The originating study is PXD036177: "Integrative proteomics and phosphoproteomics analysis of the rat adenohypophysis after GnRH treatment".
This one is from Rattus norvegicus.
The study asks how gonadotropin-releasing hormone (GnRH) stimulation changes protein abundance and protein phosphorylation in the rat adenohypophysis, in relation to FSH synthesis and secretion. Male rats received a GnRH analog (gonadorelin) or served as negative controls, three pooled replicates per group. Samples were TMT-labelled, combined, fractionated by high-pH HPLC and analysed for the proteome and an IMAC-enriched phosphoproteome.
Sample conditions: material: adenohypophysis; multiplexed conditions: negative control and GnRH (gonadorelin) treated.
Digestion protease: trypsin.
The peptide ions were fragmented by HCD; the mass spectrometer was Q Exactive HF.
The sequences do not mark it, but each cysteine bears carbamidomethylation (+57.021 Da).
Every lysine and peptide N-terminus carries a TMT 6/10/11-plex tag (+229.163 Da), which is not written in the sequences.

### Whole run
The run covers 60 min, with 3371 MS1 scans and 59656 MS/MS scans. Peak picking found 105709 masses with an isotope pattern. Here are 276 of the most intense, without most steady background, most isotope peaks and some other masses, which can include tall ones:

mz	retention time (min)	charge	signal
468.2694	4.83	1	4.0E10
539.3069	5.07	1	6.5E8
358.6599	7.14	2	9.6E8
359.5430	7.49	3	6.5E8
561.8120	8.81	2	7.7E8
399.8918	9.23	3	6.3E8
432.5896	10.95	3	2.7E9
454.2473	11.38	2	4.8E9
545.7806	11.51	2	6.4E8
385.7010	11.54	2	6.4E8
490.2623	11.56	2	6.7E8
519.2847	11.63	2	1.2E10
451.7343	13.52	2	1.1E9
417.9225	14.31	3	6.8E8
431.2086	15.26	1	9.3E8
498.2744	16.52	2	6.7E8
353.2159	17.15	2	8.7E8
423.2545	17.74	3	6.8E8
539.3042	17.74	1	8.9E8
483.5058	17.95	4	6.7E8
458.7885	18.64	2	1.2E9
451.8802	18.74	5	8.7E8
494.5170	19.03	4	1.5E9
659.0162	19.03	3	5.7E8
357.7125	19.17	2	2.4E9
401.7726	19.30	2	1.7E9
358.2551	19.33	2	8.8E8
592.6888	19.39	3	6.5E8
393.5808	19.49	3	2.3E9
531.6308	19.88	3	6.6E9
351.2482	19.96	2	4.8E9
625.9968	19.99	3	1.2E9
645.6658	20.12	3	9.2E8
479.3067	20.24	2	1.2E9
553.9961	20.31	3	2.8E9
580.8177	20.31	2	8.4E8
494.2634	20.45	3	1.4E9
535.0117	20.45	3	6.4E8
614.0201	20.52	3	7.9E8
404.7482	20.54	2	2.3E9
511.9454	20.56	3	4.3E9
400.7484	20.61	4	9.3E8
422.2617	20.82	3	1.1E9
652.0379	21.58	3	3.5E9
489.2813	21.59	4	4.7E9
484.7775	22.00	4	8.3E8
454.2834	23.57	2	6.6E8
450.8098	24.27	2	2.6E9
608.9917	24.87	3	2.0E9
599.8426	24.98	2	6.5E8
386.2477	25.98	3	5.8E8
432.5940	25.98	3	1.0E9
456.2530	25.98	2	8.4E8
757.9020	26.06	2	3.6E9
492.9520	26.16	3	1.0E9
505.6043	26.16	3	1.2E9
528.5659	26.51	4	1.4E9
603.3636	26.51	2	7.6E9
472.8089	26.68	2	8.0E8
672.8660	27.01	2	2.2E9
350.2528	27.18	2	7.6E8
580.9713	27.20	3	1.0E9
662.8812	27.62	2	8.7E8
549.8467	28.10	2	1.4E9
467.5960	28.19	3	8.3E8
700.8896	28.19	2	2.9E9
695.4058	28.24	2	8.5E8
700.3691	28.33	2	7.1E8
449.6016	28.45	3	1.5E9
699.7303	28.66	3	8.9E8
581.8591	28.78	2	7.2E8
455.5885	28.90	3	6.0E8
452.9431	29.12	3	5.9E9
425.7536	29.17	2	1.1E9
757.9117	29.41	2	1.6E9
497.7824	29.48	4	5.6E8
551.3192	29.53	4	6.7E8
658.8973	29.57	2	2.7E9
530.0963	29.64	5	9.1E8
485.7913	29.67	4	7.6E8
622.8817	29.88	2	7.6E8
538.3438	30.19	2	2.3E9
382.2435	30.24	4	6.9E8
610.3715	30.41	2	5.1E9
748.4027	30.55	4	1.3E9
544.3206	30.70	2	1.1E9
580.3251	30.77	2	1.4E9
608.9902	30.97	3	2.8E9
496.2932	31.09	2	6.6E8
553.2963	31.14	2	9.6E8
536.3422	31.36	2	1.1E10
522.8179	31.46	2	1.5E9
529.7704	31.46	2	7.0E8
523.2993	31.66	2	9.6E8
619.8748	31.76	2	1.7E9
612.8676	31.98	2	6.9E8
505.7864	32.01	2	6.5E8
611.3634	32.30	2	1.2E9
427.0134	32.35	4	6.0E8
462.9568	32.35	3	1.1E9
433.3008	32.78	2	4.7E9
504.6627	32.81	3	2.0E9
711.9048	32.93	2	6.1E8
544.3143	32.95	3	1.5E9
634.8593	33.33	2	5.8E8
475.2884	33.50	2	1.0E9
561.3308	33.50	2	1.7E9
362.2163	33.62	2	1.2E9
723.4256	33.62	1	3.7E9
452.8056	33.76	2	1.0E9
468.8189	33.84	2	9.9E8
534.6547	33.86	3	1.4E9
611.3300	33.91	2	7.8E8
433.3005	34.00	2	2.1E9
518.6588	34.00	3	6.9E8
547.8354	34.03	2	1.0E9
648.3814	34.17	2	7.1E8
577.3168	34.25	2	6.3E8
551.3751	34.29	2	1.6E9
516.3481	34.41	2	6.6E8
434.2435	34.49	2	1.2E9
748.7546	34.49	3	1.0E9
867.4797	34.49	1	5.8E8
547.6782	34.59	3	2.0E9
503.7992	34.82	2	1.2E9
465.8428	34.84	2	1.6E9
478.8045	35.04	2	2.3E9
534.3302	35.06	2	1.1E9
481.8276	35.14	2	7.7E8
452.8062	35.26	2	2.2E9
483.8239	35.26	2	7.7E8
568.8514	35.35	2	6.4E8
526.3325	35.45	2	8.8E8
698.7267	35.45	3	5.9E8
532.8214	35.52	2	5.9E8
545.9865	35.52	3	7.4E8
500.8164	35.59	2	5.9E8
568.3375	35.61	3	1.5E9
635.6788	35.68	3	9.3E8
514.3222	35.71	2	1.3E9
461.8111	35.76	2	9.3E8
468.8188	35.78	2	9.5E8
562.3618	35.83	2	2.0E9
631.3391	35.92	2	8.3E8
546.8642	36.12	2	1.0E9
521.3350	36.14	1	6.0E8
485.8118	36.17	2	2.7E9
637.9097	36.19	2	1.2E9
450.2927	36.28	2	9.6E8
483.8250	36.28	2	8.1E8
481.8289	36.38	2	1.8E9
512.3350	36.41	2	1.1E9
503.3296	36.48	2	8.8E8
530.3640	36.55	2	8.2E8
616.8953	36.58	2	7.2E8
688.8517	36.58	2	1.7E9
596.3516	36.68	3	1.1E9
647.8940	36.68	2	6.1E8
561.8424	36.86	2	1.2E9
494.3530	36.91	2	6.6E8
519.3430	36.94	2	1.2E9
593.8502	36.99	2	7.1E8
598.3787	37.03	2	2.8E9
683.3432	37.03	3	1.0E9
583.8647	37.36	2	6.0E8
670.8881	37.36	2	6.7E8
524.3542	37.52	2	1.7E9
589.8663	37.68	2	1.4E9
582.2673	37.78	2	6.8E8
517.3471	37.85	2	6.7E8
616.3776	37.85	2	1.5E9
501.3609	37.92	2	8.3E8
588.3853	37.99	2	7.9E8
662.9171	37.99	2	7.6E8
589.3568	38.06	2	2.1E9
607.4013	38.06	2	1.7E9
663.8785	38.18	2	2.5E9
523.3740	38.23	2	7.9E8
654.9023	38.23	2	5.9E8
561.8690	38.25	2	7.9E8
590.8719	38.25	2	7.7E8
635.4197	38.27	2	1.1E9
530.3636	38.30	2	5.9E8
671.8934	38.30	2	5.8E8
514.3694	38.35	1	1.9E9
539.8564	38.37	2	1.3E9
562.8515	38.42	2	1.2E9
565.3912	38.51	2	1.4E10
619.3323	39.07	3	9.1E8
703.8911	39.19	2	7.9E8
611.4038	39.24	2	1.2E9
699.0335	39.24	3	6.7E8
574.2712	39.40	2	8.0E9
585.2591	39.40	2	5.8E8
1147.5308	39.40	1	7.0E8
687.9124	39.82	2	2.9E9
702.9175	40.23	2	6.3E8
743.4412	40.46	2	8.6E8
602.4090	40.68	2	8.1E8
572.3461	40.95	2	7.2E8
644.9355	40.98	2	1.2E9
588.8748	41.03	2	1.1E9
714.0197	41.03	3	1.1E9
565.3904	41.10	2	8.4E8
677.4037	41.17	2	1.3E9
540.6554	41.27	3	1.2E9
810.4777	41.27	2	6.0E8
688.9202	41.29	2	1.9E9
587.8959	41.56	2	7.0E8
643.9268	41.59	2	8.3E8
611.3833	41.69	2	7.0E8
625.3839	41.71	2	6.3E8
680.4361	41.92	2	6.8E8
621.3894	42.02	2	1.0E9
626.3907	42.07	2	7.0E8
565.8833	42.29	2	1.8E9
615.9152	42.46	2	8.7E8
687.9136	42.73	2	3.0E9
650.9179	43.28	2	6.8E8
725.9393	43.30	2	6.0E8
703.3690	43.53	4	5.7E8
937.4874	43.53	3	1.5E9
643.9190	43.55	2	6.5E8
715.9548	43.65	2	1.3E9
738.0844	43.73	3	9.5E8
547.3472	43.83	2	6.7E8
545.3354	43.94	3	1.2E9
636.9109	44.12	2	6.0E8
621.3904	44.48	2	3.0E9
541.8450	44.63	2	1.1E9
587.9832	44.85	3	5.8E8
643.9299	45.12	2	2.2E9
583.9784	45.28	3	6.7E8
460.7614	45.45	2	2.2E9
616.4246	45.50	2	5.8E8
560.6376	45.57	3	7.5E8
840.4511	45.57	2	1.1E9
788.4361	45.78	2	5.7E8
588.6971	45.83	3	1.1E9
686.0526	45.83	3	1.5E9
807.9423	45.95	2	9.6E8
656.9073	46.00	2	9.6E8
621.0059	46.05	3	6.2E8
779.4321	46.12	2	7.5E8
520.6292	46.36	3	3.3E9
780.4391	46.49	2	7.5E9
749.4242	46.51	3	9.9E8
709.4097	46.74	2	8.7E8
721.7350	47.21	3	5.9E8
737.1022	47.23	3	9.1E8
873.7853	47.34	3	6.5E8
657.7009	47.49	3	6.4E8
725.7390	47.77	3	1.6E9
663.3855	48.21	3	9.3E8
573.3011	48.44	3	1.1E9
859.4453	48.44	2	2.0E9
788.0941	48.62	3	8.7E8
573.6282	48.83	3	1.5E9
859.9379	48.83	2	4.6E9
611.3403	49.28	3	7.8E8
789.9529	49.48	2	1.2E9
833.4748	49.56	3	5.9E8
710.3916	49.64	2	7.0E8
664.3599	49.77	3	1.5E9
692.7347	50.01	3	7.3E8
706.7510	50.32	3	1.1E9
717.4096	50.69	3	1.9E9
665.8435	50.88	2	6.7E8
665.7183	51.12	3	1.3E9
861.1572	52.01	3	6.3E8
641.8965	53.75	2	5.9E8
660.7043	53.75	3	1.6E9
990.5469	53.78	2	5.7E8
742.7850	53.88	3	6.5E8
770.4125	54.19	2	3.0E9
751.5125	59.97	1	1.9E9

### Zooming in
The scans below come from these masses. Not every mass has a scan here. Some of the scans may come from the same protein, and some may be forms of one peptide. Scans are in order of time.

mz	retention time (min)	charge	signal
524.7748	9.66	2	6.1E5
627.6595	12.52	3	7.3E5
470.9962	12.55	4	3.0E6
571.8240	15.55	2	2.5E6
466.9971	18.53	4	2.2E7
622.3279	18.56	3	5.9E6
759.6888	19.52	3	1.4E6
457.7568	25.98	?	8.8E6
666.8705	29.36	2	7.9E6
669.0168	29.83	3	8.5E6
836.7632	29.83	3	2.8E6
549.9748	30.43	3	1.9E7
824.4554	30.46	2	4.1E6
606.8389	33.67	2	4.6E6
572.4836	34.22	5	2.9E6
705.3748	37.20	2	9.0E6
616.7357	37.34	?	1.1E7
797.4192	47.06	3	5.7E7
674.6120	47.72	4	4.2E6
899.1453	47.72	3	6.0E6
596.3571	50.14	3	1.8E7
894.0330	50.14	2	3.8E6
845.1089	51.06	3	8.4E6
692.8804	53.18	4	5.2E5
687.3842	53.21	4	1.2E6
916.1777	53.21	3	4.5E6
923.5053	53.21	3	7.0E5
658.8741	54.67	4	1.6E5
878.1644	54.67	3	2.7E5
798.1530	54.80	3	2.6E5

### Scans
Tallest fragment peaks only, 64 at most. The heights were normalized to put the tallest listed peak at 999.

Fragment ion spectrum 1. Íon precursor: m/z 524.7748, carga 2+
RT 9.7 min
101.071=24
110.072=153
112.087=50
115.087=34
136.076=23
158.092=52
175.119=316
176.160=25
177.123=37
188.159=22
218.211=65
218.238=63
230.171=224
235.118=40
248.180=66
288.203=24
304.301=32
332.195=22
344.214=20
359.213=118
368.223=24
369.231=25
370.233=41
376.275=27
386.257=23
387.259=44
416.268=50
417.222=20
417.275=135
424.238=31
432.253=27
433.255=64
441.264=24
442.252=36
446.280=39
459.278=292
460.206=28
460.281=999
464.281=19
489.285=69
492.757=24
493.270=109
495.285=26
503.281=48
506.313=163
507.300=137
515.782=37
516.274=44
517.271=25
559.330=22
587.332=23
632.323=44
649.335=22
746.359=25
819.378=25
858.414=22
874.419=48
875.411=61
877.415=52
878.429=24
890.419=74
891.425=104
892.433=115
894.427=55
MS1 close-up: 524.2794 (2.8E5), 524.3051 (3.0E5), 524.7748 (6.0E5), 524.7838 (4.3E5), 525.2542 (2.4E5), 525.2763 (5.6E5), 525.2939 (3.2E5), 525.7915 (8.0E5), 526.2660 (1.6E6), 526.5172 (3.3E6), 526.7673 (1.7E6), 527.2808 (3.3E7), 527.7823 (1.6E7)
Peak assignments:
175.12: y(1) +R
417.22: y(3) +NQ
503.28: b(3) +AAM
632.32: b(4) +E
746.36: b(5) +N
874.42: b(6) +Q
158.09: y(1)-NH3
101.07: Imm-Q
112.09: Imm-R-NH3
230.17: intact tag
Top hit: AAMENQR, highly likely

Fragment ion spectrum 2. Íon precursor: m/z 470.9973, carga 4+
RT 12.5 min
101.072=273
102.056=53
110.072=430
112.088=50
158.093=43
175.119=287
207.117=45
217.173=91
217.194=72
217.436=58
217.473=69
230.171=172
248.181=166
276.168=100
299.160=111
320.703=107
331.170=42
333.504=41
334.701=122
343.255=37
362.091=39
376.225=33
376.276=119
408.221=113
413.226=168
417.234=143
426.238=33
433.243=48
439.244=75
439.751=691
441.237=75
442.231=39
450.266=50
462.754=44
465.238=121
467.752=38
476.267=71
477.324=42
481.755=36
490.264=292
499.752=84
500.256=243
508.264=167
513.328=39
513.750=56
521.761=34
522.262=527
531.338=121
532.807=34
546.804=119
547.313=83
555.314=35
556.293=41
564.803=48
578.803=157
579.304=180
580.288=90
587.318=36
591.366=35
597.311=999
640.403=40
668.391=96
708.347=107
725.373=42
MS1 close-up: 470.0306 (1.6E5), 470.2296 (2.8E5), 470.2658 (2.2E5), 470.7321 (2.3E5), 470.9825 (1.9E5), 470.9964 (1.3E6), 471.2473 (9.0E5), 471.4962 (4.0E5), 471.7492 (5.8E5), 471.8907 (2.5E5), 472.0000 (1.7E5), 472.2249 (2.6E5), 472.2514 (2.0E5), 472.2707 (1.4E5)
Peak assignments:
175.12: y(1) +R
276.17: y(2) +T
413.23: y(3) +H
207.12: y(3)++
500.26: y(4) +S
597.31: y(5) +P
299.16: y(5)++
725.37: y(6) +Q
343.26: b(1) +L
531.34: b(3) +TS
668.39: b(4) +H
334.70: b(4)++
408.22: b(5)++ +M[+15.9949]
465.24: b(6)++ +N
522.26: b(7)++ +N
578.80: b(8)++ +L
158.09: y(1)-NH3
579.30: y(5)-H2O
580.29: y(5)-NH3
708.35: y(6)-NH3
467.75: y(8)-H2O++
513.33: b(3)-H2O
513.75: b(7)-NH3++
640.40: a(4)
426.24: LQPS internal
101.07: Imm-Q
110.07: Imm-H
112.09: Imm-R-NH3
230.17: intact tag
Top hit: LTSHM[+15.9949]NNLQPSHTR, almost certain

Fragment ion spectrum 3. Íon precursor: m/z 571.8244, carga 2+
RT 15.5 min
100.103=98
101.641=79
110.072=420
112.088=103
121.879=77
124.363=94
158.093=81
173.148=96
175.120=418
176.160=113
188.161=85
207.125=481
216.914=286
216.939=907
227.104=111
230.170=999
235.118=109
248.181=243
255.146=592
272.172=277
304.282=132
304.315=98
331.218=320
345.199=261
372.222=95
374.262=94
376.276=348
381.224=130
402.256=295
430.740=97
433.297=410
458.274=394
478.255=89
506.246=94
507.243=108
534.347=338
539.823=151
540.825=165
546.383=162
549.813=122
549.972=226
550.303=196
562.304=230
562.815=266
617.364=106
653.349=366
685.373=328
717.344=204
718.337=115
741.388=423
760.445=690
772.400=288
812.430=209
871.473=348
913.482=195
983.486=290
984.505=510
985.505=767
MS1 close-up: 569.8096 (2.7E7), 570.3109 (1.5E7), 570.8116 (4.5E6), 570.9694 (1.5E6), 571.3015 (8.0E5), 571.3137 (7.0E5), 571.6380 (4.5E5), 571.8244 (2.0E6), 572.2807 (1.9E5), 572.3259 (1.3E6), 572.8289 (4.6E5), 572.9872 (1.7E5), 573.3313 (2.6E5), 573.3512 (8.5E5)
Peak assignments:
175.12: y(1) +R
272.17: y(2) +P
458.27: y(4) +SV
741.39: y(7) +PGE
812.43: y(8) +A
331.22: b(1) +T
402.26: b(2) +A
685.37: b(5) +PGE
772.40: b(6) +S
871.47: b(7) +V
158.09: y(1)-NH3
255.15: y(2)-NH3
374.26: a(2)
562.82: p-H2O++
112.09: Imm-R-NH3
230.17: intact tag
Top hit: TAPGESVPR, almost certain

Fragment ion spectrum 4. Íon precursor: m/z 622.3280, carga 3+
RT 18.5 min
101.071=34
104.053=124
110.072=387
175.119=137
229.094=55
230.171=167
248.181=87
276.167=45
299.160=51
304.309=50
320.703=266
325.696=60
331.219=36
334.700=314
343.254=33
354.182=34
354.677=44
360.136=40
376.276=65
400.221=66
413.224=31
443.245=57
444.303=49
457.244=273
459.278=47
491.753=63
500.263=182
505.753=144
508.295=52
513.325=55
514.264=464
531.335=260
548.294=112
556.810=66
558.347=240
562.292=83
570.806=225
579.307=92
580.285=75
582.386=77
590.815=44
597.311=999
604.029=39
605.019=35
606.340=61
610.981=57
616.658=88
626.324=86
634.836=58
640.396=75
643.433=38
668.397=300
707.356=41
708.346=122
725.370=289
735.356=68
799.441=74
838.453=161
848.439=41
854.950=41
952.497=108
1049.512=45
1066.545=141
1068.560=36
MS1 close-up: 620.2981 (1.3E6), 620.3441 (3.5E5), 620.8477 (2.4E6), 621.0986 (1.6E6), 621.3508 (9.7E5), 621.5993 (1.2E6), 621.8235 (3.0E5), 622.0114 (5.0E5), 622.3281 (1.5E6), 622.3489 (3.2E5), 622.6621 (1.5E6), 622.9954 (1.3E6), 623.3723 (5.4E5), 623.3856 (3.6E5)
Relative to scan 2, the neutral mass is about 16.00 Da lighter. Shared peaks include scan 2's b(4)++, y(1), y(2), y(3), y(4), y(5), y(5)++ and y(6). Moved by the same mass, divided by the ion's charge: that scan's b(5)++ to 400.22, b(6)++ to 457.24, b(7)++ to 514.26, b(8)++ to 570.81.
Peak assignments:
175.12: y(1) +R
276.17: y(2) +T
413.22: y(3) +H
500.26: y(4) +S
597.31: y(5) +P
299.16: y(5)++
725.37: y(6) +Q
838.45: y(7) +L
952.50: y(8) +N
1066.55: y(9) +N
343.25: b(1) +L
444.30: b(2) +T
531.34: b(3) +S
668.40: b(4) +H
334.70: b(4)++
799.44: b(5) +M
400.22: b(5)++
457.24: b(6)++ +N
514.26: b(7)++ +N
570.81: b(8)++ +L
634.84: b(9)++ +Q
580.29: y(5)-NH3
707.36: y(6)-H2O
708.35: y(6)-NH3
354.18: y(6)-H2O++
354.68: y(6)-NH3++
1049.51: y(9)-NH3
513.33: b(3)-H2O
325.70: b(4)-H2O++
505.75: b(7)-NH3++
562.29: b(8)-NH3++
626.32: b(9)-NH3++
640.40: a(4)
616.66: p-NH3+++
229.09: NN internal
360.14: MNN internal
101.07: Imm-Q
104.05: Imm-M
110.07: Imm-H
230.17: intact tag
Top hit: LTSHMNNLQPSHTR, almost certain

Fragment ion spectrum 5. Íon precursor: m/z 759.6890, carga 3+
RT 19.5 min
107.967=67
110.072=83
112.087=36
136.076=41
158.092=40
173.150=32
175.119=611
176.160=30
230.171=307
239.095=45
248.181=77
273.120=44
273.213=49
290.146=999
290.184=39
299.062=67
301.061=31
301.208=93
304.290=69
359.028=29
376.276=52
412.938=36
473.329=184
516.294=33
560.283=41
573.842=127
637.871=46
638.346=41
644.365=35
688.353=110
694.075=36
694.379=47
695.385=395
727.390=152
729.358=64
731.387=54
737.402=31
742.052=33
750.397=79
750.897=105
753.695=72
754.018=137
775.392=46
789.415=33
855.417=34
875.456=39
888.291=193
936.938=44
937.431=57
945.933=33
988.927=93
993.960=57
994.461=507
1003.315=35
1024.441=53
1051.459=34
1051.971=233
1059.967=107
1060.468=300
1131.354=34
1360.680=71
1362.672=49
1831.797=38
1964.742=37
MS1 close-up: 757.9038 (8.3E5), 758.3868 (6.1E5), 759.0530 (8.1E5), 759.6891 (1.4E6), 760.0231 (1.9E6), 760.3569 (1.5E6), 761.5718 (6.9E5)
Peak assignments:
175.12: y(1) +R
290.15: y(2) +D
888.29: y(6)
1003.32: y(7) +D
988.93: y(13)++
301.21: b(1) +A
516.29: b(3) +SQ
789.42: b(5) +CL
573.84: b(6)++ +K
637.87: b(7)++ +Q
695.39: b(8)++ +D
775.39: b(9)++ +C
855.42: b(10)++ +C
936.94: b(11)++ +Y
994.46: b(12)++ +D
1051.97: b(13)++ +D
158.09: y(1)-NH3
273.12: y(2)-NH3
273.21: a(1)
753.70: p-H2O+++
754.02: p-NH3+++
112.09: Imm-R-NH3
136.08: Imm-Y
230.17: intact tag
Top hit: ASQCLKQDCCYDDR, almost certain

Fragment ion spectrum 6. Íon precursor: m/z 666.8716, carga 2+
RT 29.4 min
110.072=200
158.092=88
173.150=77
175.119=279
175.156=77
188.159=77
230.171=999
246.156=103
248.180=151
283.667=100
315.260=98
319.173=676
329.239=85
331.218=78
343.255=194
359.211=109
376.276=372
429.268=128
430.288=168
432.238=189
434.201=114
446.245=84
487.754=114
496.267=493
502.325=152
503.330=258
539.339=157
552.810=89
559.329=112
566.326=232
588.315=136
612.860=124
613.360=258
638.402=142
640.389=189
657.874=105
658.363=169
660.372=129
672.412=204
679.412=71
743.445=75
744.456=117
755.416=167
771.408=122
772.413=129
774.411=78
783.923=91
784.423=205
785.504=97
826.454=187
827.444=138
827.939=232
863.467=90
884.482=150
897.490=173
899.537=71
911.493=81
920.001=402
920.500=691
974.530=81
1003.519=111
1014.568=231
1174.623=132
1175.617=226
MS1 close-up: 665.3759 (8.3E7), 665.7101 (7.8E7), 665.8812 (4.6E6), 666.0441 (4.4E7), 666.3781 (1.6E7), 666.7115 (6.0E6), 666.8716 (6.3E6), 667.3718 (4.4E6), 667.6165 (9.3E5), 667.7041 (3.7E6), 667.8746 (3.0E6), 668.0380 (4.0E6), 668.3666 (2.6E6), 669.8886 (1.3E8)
Peak assignments:
175.12: y(1) +R
319.17: y(3) +GS
434.20: y(4) +N[+0.9840]
774.41: y(7) +LIN
974.53: y(9) +SI
359.21: b(1) +E
446.25: b(2) +S
559.33: b(3) +I
672.41: b(4) +L
785.50: b(5) +I
899.54: b(6) +N
1014.57: b(7) +N[+0.9840]
158.09: y(1)-NH3
331.22: a(1)
658.36: p-NH3++
230.17: intact tag
Top hit: ESILINN[+0.9840]GSR, almost certain

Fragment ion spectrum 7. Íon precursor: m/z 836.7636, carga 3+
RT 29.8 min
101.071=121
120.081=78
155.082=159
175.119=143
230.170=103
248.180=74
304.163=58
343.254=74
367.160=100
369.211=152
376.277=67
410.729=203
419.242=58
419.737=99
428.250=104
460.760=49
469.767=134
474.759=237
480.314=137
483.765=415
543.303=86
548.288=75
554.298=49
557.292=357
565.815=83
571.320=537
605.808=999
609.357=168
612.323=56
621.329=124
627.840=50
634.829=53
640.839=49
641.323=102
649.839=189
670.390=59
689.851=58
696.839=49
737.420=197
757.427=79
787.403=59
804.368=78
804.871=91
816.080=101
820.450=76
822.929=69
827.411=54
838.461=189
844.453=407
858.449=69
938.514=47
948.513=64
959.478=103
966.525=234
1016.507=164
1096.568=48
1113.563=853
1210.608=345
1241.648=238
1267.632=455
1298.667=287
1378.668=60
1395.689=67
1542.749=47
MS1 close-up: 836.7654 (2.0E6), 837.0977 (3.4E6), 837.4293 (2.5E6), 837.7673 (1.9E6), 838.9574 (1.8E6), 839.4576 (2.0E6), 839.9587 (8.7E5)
Peak assignments:
175.12: y(1) +R
304.16: y(2) +E
571.32: y(5) +PAV
670.39: y(6) +V
757.43: y(7) +S
844.45: y(8) +S
959.48: y(9) +D
1016.51: y(10) +G
1113.56: y(11) +P
1210.61: y(12) +P
605.81: y(12)++
1267.63: y(13) +G
1395.69: y(14) +Q
1542.75: y(15) +F
343.25: b(1) +L
480.31: b(2) +H
609.36: b(3) +E
737.42: b(4) +Q
369.21: b(4)++
838.46: b(5) +T
419.74: b(5)++
966.53: b(6) +Q
483.77: b(6)++
557.29: b(7)++ +F
1241.65: b(8) +Q
621.33: b(8)++
1298.67: b(9) +G
649.84: b(9)++
554.30: y(5)-NH3
1378.67: y(14)-NH3
820.45: b(5)-H2O
410.73: b(5)-H2O++
948.51: b(6)-H2O
474.76: b(6)-H2O++
1096.57: b(7)-NH3
548.29: b(7)-H2O++
612.32: b(8)-H2O++
640.84: b(9)-H2O++
641.32: b(9)-NH3++
689.85: b(10)-NH3++
155.08: GP internal
367.16: PPGD internal
101.07: Imm-Q
120.08: Imm-F
230.17: intact tag
Top hit: LHEQTQFQGPPGDSSVPAVER, almost certain

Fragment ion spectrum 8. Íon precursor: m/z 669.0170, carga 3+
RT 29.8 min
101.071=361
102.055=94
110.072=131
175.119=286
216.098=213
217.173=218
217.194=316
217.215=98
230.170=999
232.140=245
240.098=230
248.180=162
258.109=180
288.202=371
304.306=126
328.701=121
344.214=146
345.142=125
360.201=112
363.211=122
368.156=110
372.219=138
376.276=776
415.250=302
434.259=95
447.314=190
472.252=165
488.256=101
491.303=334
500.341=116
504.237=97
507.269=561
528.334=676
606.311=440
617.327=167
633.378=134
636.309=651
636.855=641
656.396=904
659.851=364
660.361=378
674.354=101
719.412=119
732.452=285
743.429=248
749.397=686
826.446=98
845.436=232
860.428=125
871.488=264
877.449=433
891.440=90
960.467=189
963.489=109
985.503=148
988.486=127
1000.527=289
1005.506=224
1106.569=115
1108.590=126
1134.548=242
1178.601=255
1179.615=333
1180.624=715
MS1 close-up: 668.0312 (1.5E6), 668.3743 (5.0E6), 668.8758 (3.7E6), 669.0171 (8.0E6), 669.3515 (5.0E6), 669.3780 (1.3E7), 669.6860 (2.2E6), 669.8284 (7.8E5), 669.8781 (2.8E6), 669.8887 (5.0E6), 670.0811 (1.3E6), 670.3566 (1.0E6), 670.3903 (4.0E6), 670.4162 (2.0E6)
Peak assignments:
175.12: y(1) +R
232.14: y(2) +G
360.20: y(3) +Q
507.27: y(4) +F
636.31: y(5) +E
749.40: y(6) +L
877.45: y(7) +Q
1005.51: y(8) +Q
1134.55: y(9) +E
415.25: b(2) +QG
528.33: b(3) +L
656.40: b(4) +Q
743.43: b(5) +S
871.49: b(6) +Q
1000.53: b(7) +E
860.43: y(7)-NH3
988.49: y(8)-NH3
500.34: a(3)
345.14: SQE internal
101.07: Imm-Q
102.06: Imm-E
230.17: intact tag
Top hit: QGLQSQEQQLEFQGR, almost certain

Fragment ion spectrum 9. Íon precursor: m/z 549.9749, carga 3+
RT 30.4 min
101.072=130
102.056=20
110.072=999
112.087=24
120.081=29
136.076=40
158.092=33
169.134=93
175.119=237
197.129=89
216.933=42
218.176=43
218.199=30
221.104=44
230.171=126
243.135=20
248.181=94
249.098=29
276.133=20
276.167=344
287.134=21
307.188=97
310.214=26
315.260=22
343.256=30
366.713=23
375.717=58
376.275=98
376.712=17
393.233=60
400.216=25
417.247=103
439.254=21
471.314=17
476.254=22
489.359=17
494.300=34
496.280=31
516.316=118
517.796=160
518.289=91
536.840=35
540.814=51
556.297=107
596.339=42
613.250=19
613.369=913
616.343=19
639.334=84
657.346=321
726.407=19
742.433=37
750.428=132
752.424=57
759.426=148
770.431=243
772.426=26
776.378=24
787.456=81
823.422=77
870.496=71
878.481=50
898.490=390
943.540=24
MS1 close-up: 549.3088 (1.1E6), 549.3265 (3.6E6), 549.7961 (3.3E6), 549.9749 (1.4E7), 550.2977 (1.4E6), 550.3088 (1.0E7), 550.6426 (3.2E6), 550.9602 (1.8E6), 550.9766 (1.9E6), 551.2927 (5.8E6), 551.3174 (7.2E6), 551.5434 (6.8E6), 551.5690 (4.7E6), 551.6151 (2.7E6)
Peak assignments:
175.12: y(1) +R
417.25: y(3) +IE
516.32: y(4) +V
613.37: y(5) +P
307.19: y(5)++
750.43: y(6) +H
375.72: y(6)++
878.48: y(7) +Q
393.23: b(1) +Y
556.30: b(2) +Y
657.35: b(3) +T
770.43: b(4) +L
898.49: b(5) +Q
616.34: b(8)++ +HPV
158.09: y(1)-NH3
287.13: y(2)-NH3
400.22: y(3)-NH3
596.34: y(5)-NH3
366.71: y(6)-H2O++
639.33: b(3)-H2O
752.42: b(4)-H2O
742.43: a(4)
870.50: a(5)
169.13: PV-CO internal
197.13: PV internal
243.14: IE internal
310.21: PVI internal
439.25: PVIE internal
101.07: Imm-Q
102.06: Imm-E
110.07: Imm-H
112.09: Imm-R-NH3
136.08: Imm-Y
230.17: intact tag
Top hit: YYTLQHPVIER, almost certain

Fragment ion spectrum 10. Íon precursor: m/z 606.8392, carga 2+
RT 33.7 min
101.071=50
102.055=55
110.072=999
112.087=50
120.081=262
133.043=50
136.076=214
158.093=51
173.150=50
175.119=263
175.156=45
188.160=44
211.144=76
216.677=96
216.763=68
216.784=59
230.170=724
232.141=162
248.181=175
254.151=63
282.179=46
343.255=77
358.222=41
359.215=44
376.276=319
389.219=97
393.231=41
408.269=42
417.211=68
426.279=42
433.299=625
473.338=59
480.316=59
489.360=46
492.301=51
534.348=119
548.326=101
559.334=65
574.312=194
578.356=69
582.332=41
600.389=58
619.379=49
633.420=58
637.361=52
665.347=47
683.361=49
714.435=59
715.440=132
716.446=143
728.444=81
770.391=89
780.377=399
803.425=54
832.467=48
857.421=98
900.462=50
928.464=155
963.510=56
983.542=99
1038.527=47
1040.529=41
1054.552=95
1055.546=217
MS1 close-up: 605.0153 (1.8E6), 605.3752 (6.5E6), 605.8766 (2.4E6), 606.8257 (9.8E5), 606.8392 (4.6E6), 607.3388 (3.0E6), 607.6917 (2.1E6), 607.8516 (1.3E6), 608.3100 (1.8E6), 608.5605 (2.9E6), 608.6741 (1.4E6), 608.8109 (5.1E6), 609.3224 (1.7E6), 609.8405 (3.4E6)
Peak assignments: no ion series assigned
Top hit: no confident match

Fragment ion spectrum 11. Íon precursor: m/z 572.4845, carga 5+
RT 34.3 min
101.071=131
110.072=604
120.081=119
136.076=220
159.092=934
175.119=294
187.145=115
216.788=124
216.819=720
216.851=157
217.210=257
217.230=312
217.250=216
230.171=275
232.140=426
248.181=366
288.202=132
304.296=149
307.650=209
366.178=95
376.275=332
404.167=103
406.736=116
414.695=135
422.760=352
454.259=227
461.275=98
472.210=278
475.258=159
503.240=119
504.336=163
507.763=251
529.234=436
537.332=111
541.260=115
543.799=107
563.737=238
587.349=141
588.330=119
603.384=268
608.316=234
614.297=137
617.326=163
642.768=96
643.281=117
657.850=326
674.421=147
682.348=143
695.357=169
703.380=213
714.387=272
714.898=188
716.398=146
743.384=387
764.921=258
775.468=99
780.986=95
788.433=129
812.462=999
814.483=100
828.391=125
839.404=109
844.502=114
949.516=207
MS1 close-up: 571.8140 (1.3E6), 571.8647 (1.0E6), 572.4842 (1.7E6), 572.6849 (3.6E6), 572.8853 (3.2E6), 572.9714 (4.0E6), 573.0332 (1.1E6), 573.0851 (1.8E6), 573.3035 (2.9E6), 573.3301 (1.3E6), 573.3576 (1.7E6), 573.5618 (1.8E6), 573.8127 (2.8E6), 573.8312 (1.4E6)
Peak assignments:
175.12: y(1) +R
587.35: y(5)
812.46: y(7) +PQ
406.74: y(7)++
949.52: y(8) +H
475.26: y(8)++
543.80: y(9)++ +H
608.32: y(10)++ +E
657.85: y(11)++ +V
714.39: y(12)++ +L
764.92: y(13)++ +T
454.26: b(2) +SH
614.30: b(3) +C
307.65: b(3)++
828.39: b(5) +VD
414.70: b(5)++
472.21: b(6)++ +D
529.23: b(7)++ +N
695.36: b(4)-H2O
563.74: b(8)-H2O++
366.18: VEH internal
404.17: EHH internal
503.24: VEHH internal
101.07: Imm-Q
110.07: Imm-H
159.09: Imm-W
230.17: intact tag
Top hit: SHCVDDNSWTLVEHHPQLGLER, almost certain

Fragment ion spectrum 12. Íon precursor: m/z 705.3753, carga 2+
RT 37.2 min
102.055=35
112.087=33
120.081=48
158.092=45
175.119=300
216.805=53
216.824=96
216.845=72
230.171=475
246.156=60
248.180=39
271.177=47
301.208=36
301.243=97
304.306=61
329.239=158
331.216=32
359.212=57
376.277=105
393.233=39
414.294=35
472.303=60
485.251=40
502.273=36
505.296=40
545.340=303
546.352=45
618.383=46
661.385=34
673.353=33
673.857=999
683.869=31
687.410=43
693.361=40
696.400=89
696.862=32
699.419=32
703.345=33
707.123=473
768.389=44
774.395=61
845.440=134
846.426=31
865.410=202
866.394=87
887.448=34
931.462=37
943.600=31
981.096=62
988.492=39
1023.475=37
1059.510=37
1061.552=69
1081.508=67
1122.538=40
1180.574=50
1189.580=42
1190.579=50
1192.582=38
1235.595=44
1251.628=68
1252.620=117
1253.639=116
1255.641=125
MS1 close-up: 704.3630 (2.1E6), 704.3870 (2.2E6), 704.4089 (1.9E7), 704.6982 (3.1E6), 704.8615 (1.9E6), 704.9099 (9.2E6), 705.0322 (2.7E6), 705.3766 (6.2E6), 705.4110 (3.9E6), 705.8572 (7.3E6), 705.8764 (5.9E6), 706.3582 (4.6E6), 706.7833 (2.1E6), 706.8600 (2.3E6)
Peak assignments:
175.12: y(1) +R
545.34: y(5)
1081.51: y(10)
329.24: b(1) +V
693.36: b(4) +GCF
865.41: b(6) +GN[+0.9840]
1023.48: b(8) +GT
1122.54: b(9) +V
158.09: y(1)-NH3
271.18: y(2)-NH3
301.24: a(1)
696.86: p-NH3++
112.09: Imm-R-NH3
120.08: Imm-F
230.17: intact tag
Top hit: VGCFGN[+0.9840]GTVLR, almost certain

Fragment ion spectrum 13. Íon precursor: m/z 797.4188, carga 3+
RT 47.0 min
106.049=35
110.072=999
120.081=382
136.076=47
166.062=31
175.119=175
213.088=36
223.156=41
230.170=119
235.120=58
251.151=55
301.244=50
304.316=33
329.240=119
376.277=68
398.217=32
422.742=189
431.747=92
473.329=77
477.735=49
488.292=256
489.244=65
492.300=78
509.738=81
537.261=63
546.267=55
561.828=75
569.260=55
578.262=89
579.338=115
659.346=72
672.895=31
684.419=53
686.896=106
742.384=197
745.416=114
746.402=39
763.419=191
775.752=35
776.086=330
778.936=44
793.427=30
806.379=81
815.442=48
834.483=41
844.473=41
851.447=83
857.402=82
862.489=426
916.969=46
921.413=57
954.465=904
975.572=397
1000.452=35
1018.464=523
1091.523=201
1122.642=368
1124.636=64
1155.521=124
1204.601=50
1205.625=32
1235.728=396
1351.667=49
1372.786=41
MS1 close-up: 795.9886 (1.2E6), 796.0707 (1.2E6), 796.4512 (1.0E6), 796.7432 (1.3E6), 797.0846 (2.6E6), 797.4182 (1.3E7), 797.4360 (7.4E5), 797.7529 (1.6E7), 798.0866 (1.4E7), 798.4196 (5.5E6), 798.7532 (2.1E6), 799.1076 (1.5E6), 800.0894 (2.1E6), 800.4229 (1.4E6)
Peak assignments:
175.12: y(1) +R
489.24: y(5)
659.35: y(7) +GI
806.38: y(8) +M[+15.9949]
921.41: y(9) +D
1018.46: y(10) +P
509.74: y(10)++
1155.52: y(11) +H
578.26: y(11)++
329.24: b(1) +V
492.30: b(2) +Y
579.34: b(3) +S
763.42: b(5) +PS
862.49: b(6) +V
975.57: b(7) +L
1122.64: b(8) +F
1235.73: b(9) +L
1372.79: b(10) +H
686.90: b(10)++
742.38: y(8)-CH4SO
954.47: y(10)-CH4SO
1000.45: y(10)-H2O
477.74: y(10)-CH4SO++
1091.52: y(11)-CH4SO
546.27: y(11)-CH4SO++
569.26: y(11)-H2O++
745.42: b(5)-H2O
844.47: b(6)-H2O
301.24: a(1)
776.09: p-CH4SO+++
213.09: PD internal
223.16: LH-CO internal
235.12: HP internal
251.15: LH internal
398.22: FLH internal
110.07: Imm-H
120.08: Imm-F
136.08: Imm-Y
230.17: intact tag
Top hit: VYSPSVLFLHPDM[+15.9949]GIGGAER, almost certain

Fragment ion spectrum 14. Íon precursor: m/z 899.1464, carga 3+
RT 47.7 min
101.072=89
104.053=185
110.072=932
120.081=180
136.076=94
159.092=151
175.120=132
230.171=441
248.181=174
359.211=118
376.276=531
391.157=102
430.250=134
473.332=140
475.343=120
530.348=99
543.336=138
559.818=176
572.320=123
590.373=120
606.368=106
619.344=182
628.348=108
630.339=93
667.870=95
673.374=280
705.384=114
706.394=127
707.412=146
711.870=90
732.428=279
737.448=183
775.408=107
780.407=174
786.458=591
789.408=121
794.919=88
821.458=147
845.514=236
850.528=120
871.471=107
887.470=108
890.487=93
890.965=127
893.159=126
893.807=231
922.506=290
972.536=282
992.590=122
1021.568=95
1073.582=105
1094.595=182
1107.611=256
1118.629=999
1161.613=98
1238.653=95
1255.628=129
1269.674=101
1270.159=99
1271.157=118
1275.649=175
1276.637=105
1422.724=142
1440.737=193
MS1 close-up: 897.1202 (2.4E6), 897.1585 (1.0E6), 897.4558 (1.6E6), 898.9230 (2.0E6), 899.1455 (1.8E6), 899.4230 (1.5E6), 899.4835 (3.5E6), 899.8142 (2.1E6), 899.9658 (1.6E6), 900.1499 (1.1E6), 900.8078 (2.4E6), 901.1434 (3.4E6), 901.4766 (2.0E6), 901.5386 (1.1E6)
Peak assignments:
376.28: y(1) +K
606.37: y(3) +TE
707.41: y(4) +T
821.46: y(5) +N
922.51: y(6) +T
1021.57: y(7) +V
1118.63: y(8) +P
559.82: y(8)++
628.35: y(9)++ +H
794.92: y(12)++ +MTT
619.34: b(3) +QNF
732.43: b(4) +L
845.51: b(5) +L
992.59: b(6) +F
1107.61: b(7) +D
1238.65: b(8) +M
1440.74: b(10) +TT
789.41: b(11)++ +H
887.47: b(13)++ +PV
1422.72: b(10)-H2O
780.41: b(11)-H2O++
101.07: Imm-Q
104.05: Imm-M
110.07: Imm-H
120.08: Imm-F
230.17: intact tag
Top hit: QNFLLFDMTTHPVTNTTEK, almost certain

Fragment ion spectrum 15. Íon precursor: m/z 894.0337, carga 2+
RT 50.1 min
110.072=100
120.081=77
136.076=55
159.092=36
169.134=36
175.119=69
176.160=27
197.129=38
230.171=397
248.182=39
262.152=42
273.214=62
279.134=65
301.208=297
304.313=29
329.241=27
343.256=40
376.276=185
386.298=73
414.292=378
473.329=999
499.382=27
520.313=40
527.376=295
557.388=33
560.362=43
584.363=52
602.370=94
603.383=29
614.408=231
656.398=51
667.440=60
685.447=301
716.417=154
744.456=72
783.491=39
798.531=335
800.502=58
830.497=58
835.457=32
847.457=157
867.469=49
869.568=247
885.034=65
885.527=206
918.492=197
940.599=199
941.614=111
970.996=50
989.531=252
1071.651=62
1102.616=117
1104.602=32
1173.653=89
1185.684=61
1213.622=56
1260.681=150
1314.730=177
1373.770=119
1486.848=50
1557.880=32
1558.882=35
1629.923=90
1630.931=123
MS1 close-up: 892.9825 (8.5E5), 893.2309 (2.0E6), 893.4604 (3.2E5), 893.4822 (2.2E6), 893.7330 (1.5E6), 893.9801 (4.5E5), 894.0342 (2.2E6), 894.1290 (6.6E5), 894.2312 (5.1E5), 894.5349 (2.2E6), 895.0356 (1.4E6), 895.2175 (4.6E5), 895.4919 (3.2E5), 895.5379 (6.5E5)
Peak assignments:
376.28: y(1) +K
473.33: y(2) +P
602.37: y(3) +E
716.42: y(4) +N
847.46: y(5) +M
918.49: y(6) +A
989.53: y(7) +A
1102.62: y(8) +I
1173.65: y(9) +A
1260.68: y(10) +S
1373.77: y(11) +L
1486.85: y(12) +I
301.21: b(1) +A
414.29: b(2) +I
527.38: b(3) +L
614.41: b(4) +S
685.45: b(5) +A
798.53: b(6) +I
869.57: b(7) +A
940.60: b(8) +A
1071.65: b(9) +M
1185.68: b(10) +N
1314.73: b(11) +E
584.36: y(3)-H2O
667.44: b(5)-H2O
273.21: a(1)
386.30: a(2)
499.38: a(3)
230.17: intact tag
Top hit: AILSAIAAMNEPK, almost certain

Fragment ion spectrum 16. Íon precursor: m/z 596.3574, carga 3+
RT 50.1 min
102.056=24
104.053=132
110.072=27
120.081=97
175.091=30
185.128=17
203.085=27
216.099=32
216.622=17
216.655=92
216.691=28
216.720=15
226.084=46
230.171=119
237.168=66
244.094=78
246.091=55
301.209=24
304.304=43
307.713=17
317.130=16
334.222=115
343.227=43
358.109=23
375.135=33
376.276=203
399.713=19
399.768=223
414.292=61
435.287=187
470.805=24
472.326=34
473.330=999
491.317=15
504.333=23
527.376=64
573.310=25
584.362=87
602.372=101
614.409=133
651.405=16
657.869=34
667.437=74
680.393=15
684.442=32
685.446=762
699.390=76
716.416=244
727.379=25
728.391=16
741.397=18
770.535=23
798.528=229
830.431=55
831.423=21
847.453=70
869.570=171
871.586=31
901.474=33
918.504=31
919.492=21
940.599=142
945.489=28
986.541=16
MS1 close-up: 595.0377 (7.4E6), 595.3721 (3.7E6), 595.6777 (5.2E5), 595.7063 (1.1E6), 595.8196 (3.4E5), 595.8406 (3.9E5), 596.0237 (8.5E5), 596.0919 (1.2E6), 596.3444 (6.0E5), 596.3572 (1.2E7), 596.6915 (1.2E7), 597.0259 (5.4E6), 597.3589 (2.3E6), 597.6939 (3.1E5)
Same neutral mass as scan 15, in a different charge state and at about the same time. Shared peaks include that scan's b(6), b(7), b(8), y(1), y(2), y(3), y(4) and y(5).
Peak assignments:
376.28: y(1) +K
473.33: y(2) +P
237.17: y(2)++
602.37: y(3) +E
716.42: y(4) +N
847.45: y(5) +M
301.21: b(1) +A
414.29: b(2) +I
527.38: b(3) +L
614.41: b(4) +S
685.45: b(5) +A
798.53: b(6) +I
869.57: b(7) +A
940.60: b(8) +A
584.36: y(3)-H2O
699.39: y(4)-NH3
830.43: y(5)-NH3
901.47: y(6)-NH3
667.44: b(5)-H2O
770.54: a(6)
175.09: AM-CO internal
185.13: AI internal
203.09: AM internal
216.10: NE-CO internal
226.08: NE-H2O internal
244.09: NE internal
246.09: MN internal
317.13: AMN internal
375.14: MNE internal
102.06: Imm-E
104.05: Imm-M
230.17: intact tag
Top hit: AILSAIAAMNEPK, almost certain

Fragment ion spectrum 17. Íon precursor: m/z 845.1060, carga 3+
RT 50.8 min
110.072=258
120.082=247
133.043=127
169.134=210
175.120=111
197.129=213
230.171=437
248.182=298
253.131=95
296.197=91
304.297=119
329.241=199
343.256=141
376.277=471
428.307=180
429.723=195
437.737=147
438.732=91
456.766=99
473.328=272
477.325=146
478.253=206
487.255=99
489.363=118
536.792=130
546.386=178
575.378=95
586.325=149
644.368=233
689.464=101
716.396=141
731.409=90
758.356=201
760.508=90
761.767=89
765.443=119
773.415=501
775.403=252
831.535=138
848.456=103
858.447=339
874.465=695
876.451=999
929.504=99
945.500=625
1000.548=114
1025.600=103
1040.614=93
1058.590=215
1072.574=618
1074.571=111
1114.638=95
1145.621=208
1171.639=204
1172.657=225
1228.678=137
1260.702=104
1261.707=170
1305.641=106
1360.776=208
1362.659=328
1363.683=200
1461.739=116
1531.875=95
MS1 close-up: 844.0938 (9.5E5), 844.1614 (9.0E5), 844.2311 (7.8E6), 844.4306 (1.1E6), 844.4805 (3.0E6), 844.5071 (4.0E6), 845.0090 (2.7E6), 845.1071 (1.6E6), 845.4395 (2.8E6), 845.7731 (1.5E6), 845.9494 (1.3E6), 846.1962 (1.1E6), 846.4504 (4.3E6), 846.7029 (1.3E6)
Peak assignments: no ion series assigned
Top hit: unknown

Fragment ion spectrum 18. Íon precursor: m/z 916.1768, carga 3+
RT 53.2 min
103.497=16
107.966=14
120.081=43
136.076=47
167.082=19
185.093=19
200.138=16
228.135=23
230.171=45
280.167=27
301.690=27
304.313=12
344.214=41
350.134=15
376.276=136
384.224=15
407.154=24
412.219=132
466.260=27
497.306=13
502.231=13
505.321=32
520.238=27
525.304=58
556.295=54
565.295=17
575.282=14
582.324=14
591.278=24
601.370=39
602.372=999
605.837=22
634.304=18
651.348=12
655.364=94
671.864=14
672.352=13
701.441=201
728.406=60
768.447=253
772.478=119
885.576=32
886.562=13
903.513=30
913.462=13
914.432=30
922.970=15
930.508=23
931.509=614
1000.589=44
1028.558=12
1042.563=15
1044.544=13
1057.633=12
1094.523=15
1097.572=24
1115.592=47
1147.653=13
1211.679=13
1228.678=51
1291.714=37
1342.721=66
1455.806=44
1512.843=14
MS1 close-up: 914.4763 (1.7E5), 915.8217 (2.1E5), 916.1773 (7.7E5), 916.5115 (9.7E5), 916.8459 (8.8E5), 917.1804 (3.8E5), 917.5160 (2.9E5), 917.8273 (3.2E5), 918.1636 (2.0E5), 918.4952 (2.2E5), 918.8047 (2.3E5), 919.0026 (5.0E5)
Peak assignments:
376.28: y(1) +K
505.32: y(2) +E
602.37: y(3) +P
301.69: y(3)++
701.44: y(4) +V
772.48: y(5) +A
1000.59: y(7) +DL
1147.65: y(8) +F
1291.71: y(10) +GS
344.21: b(1) +N
556.30: b(3) +PD
655.36: b(4) +V
768.45: b(5) +L
931.51: b(6) +Y
1028.56: b(7) +P
1115.59: b(8) +S
1228.68: b(9) +L
1342.72: b(10) +N
1455.81: b(11) +I
903.51: a(6)
167.08: PS-H2O internal
185.09: PS internal
200.14: LN-CO internal
228.14: LN internal
350.13: SFD internal
407.15: GSFD internal
412.22: PSLN internal
525.30: PSLNI internal
582.32: PSLNIG internal
120.08: Imm-F
136.08: Imm-Y
230.17: intact tag
Top hit: NPDVLYPSLNIGSFDLAVPEK, almost certain

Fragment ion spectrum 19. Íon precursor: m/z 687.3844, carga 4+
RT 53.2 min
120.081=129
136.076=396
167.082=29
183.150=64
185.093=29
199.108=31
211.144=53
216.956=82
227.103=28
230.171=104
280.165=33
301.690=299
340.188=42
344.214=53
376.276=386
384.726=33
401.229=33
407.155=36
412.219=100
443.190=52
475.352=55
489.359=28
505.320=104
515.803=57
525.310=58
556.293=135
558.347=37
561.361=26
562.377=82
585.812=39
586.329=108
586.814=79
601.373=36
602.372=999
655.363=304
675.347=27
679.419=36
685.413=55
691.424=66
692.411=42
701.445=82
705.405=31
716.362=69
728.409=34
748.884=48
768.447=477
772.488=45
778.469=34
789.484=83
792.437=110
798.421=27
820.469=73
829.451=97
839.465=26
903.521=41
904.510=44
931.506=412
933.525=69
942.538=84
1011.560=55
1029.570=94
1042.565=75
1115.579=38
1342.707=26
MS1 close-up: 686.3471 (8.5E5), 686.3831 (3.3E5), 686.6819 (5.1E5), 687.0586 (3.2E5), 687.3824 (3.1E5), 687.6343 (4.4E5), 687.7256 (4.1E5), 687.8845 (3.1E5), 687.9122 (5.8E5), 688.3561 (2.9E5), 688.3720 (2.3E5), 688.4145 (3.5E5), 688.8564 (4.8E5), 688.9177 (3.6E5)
The same neutral mass as scan 18, in a different charge state and at about the same time. Shared peaks include that scan's b(4), b(5), b(6), y(1), y(2), y(3), y(3)++ and y(4).
Peak assignments:
376.28: y(1) +K
505.32: y(2) +E
602.37: y(3) +P
301.69: y(3)++
701.45: y(4) +V
344.21: b(1) +N
556.29: b(3) +PD
655.36: b(4) +V
768.45: b(5) +L
931.51: b(6) +Y
903.52: a(6)
167.08: PS-H2O internal
185.09: PS internal
199.11: PE-CO internal
227.10: PE internal
407.16: GSFD internal
412.22: PSLN internal
120.08: Imm-F
136.08: Imm-Y
230.17: intact tag
Top hit: NPDVLYPSLNIGSFDLAVPEK, almost certain
Probably co-isolated: ELEDLLSPLEESVK [z=3] - y(3) 562.38, y(4) 691.42, b(5) 829.45, b(6) 942.54, b(7) 1029.57

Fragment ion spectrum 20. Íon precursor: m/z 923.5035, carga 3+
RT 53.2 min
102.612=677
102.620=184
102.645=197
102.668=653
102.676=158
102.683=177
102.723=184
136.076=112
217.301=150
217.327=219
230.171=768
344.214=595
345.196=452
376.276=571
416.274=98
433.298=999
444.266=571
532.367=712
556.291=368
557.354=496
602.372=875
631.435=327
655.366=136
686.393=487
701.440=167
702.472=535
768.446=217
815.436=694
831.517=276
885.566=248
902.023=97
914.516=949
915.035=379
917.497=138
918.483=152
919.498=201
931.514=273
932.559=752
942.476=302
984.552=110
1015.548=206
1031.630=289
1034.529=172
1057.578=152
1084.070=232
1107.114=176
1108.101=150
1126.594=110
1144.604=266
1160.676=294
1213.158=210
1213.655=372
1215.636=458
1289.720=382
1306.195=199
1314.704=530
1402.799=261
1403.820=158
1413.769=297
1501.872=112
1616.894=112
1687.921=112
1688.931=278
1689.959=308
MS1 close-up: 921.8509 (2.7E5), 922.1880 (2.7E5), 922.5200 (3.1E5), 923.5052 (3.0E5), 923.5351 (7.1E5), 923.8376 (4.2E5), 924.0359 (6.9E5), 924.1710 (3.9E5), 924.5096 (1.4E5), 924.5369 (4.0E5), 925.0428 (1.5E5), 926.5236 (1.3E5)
Peak assignments:
376.28: y(1) +K
602.37: y(3) +PE
701.44: y(4) +V
885.57: y(6) +LA
919.50: y(15)++
1057.58: y(17)++ +LY
1107.11: y(18)++ +V
1213.16: y(20)++ +PD
344.21: b(1) +N
556.29: b(3) +PD
655.37: b(4) +V
768.45: b(5) +L
931.51: b(6) +Y
917.50: p-H2O+++
136.08: Imm-Y
230.17: intact tag
1213.66: y(20)++ iso1
Top hit: NPDVLYPSLNIGSFDLAVPEK + a sodium ion in place of a proton (+21.982 Da) (site open), about even

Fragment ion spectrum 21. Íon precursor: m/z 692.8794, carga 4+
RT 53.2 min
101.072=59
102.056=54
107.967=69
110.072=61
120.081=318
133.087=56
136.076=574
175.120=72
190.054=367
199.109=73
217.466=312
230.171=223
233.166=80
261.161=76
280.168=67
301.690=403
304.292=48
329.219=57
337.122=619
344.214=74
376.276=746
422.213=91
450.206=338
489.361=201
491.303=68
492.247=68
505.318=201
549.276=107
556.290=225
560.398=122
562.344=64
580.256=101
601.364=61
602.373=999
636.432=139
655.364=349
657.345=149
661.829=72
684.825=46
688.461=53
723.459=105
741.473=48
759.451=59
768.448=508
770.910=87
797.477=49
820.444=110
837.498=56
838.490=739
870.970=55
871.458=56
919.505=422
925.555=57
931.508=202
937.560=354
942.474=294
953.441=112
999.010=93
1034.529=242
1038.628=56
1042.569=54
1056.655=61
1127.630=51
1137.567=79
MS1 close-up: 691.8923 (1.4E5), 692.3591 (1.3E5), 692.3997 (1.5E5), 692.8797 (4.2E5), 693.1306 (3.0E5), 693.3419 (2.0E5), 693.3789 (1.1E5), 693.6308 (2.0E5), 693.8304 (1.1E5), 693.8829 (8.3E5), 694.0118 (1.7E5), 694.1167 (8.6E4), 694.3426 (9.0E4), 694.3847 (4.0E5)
Against scan 18, the neutral mass is about 21.98 Da heavier. Shared peaks include scan 18's b(3), b(4), b(5), b(6), y(1), y(2), y(3) and y(3)++.
Peak assignments:
376.28: y(1) +K
505.32: y(2) +E
602.37: y(3) +P
301.69: y(3)++
657.35: y(10)++
770.91: y(12)++ +NI
870.97: y(14)++ +SL
919.51: y(15)++ +P
344.21: b(1) +N
556.29: b(3) +PD
655.36: b(4) +V
768.45: b(5) +L
931.51: b(6) +Y
102.06: Imm-E
120.08: Imm-F
136.08: Imm-Y
230.17: intact tag
Top hit: NPDVLYPSLNIGSFDLAVPEK with a sodium ion in place of a proton (+21.982 Da) (unlocalised), highly likely

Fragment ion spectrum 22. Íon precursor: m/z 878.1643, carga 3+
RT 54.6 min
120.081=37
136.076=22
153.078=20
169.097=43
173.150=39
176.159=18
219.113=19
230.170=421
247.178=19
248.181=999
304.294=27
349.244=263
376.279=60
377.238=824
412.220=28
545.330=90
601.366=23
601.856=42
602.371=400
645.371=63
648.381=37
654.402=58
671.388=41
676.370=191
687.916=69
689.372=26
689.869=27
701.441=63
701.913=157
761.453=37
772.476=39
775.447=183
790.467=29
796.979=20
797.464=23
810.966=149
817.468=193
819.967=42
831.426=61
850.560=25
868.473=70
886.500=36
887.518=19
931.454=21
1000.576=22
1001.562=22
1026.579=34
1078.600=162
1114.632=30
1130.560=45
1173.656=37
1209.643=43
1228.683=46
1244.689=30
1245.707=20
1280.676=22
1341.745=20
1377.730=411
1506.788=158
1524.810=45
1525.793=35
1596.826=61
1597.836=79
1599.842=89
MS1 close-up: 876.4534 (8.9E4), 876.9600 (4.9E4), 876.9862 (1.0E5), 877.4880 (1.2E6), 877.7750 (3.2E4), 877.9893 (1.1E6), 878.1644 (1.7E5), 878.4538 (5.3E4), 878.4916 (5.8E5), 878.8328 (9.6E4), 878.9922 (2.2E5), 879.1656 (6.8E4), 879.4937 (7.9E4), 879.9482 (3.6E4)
Against scan 19, the neutral mass is about 114.04 Da lighter. Recurring here: that scan's y(1), y(3) and y(4). Moved by the same mass: scan 19's b(5) to 654.40 (b(4) here), b(6) to 817.47 (b(5) here).
Peak assignments:
376.28: y(1) +K
602.37: y(3) +PE
701.44: y(4) +V
772.48: y(5) +A
1000.58: y(7) +DL
654.40: b(4)
817.47: b(5) +Y
1001.56: b(7) +PS
1114.63: b(8) +L
1228.68: b(9) +N
1341.75: b(10) +I
120.08: Imm-F
136.08: Imm-Y
230.17: intact tag
Top hit: PDVLYPSLNIGSFDLAVPEK, almost certain

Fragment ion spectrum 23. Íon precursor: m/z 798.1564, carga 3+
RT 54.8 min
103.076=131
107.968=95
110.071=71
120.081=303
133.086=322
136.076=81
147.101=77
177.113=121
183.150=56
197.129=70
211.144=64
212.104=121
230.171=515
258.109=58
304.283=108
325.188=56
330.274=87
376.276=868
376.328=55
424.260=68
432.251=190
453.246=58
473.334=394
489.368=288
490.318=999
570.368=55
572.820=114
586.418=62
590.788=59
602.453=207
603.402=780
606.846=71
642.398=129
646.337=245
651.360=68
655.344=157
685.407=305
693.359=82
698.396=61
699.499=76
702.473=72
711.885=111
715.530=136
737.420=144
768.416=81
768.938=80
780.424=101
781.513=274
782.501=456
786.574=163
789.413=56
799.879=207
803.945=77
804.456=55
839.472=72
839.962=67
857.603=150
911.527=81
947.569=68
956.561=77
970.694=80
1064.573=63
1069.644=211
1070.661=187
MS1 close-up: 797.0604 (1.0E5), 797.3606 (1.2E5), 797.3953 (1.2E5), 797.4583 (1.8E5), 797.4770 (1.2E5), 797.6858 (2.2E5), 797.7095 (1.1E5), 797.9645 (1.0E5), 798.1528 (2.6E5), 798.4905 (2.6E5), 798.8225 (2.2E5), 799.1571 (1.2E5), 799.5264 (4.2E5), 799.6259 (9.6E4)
Peak assignments:
376.28: y(1) +K
489.37: y(2) +L
602.45: y(3) +L
715.53: y(4) +I
786.57: y(5) +A
857.60: y(6) +A
970.69: y(7) +L
737.42: b(5)
947.57: b(7) +PI
655.34: b(11)++
711.89: b(12)++ +I
768.42: b(13)++ +L
803.95: b(14)++ +A
839.47: b(15)++ +A
572.82: b(10)-H2O++
646.34: b(11)-H2O++
110.07: Imm-H
230.17: intact tag
Top hit: AHVEAPIAGSM[+15.9949]ILAAILLK, almost certain

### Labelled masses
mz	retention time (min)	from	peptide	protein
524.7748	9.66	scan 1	AAMENQR	Rims2
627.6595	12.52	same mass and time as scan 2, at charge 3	LTSHM[+15.9949]NNLQPSHTR	Mt-nd4
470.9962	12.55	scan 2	LTSHM[+15.9949]NNLQPSHTR	Mt-nd4
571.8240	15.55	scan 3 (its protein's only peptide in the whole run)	TAPGESVPR	Slx4 (rests on one peptide)
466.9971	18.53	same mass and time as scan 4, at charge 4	LTSHMNNLQPSHTR	Mt-nd4
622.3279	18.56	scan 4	LTSHMNNLQPSHTR	Mt-nd4
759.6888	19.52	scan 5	ASQCLKQDCCYDDR	Oasl
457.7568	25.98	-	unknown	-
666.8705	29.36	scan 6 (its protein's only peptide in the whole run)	ESILINN[+0.9840]GSR	Tmem120a (rests on one peptide)
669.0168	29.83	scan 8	QGLQSQEQQLEFQGR	Oasl
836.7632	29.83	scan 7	LHEQTQFQGPPGDSSVPAVER	Rims2
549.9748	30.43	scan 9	YYTLQHPVIER	Oasl
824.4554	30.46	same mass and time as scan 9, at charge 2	YYTLQHPVIER	Oasl
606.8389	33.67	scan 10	unknown	-
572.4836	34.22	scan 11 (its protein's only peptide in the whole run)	SHCVDDNSWTLVEHHPQLGLER	Grb10 (rests on one peptide)
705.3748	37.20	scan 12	VGCFGN[+0.9840]GTVLR	Oasl
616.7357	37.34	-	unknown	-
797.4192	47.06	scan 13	VYSPSVLFLHPDM[+15.9949]GIGGAER	Alg2
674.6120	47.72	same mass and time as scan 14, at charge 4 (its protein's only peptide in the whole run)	QNFLLFDMTTHPVTNTTEK	Golph3l (rests on one peptide)
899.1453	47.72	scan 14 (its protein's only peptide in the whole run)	QNFLLFDMTTHPVTNTTEK	Golph3l (rests on one peptide)
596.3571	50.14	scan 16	AILSAIAAMNEPK	Hp1bp3
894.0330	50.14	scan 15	AILSAIAAMNEPK	Hp1bp3
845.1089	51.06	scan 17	unknown	-
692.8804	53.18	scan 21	NPDVLYPSLNIGSFDLAVPEK, carrying a sodium ion in place of a proton (+21.982 Da) at an undetermined site	Alg2
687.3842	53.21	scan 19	NPDVLYPSLNIGSFDLAVPEK	Alg2
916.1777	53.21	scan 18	NPDVLYPSLNIGSFDLAVPEK	Alg2
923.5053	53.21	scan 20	NPDVLYPSLNIGSFDLAVPEK, carrying a sodium ion in place of a proton (+21.982 Da) at an undetermined site (only a guess)	Alg2, if the peptide is right
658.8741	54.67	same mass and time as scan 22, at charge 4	PDVLYPSLNIGSFDLAVPEK	Alg2
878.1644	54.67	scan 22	PDVLYPSLNIGSFDLAVPEK	Alg2
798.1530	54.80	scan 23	AHVEAPIAGSM[+15.9949]ILAAILLK	Mt-nd4

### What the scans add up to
- Scans 1 and 7: 2 peptides of Regulating synaptic membrane exocytosis protein 2 (Rims2, Q9JIS1). These scans cover residues 183-203 and 402-408 of its 1555 residues.
- Scans 2, 4 and 23: 2 peptides of NADH-ubiquinone oxidoreductase chain 4 (Mt-nd4, P05508). These scans cover residues 219-237 and 419-432 of its 459 residues.
- Scans 5, 8, 9 and 12: 4 peptides of 2'-5'-oligoadenylate synthase-like protein 1 (Oasl, G3V645). These scans cover residues 67-77, 277-287, 323-336 and 464-478 of its 512 residues.
- Scans 13, 18, 19, 21 and 22: 3 peptides of Alpha-1,3/1,6-mannosyltransferase ALG2 (Alg2, A6KJG8). These scans cover residues 12-31 and 195-215 of its 415 residues. Scan 20 may belong here too.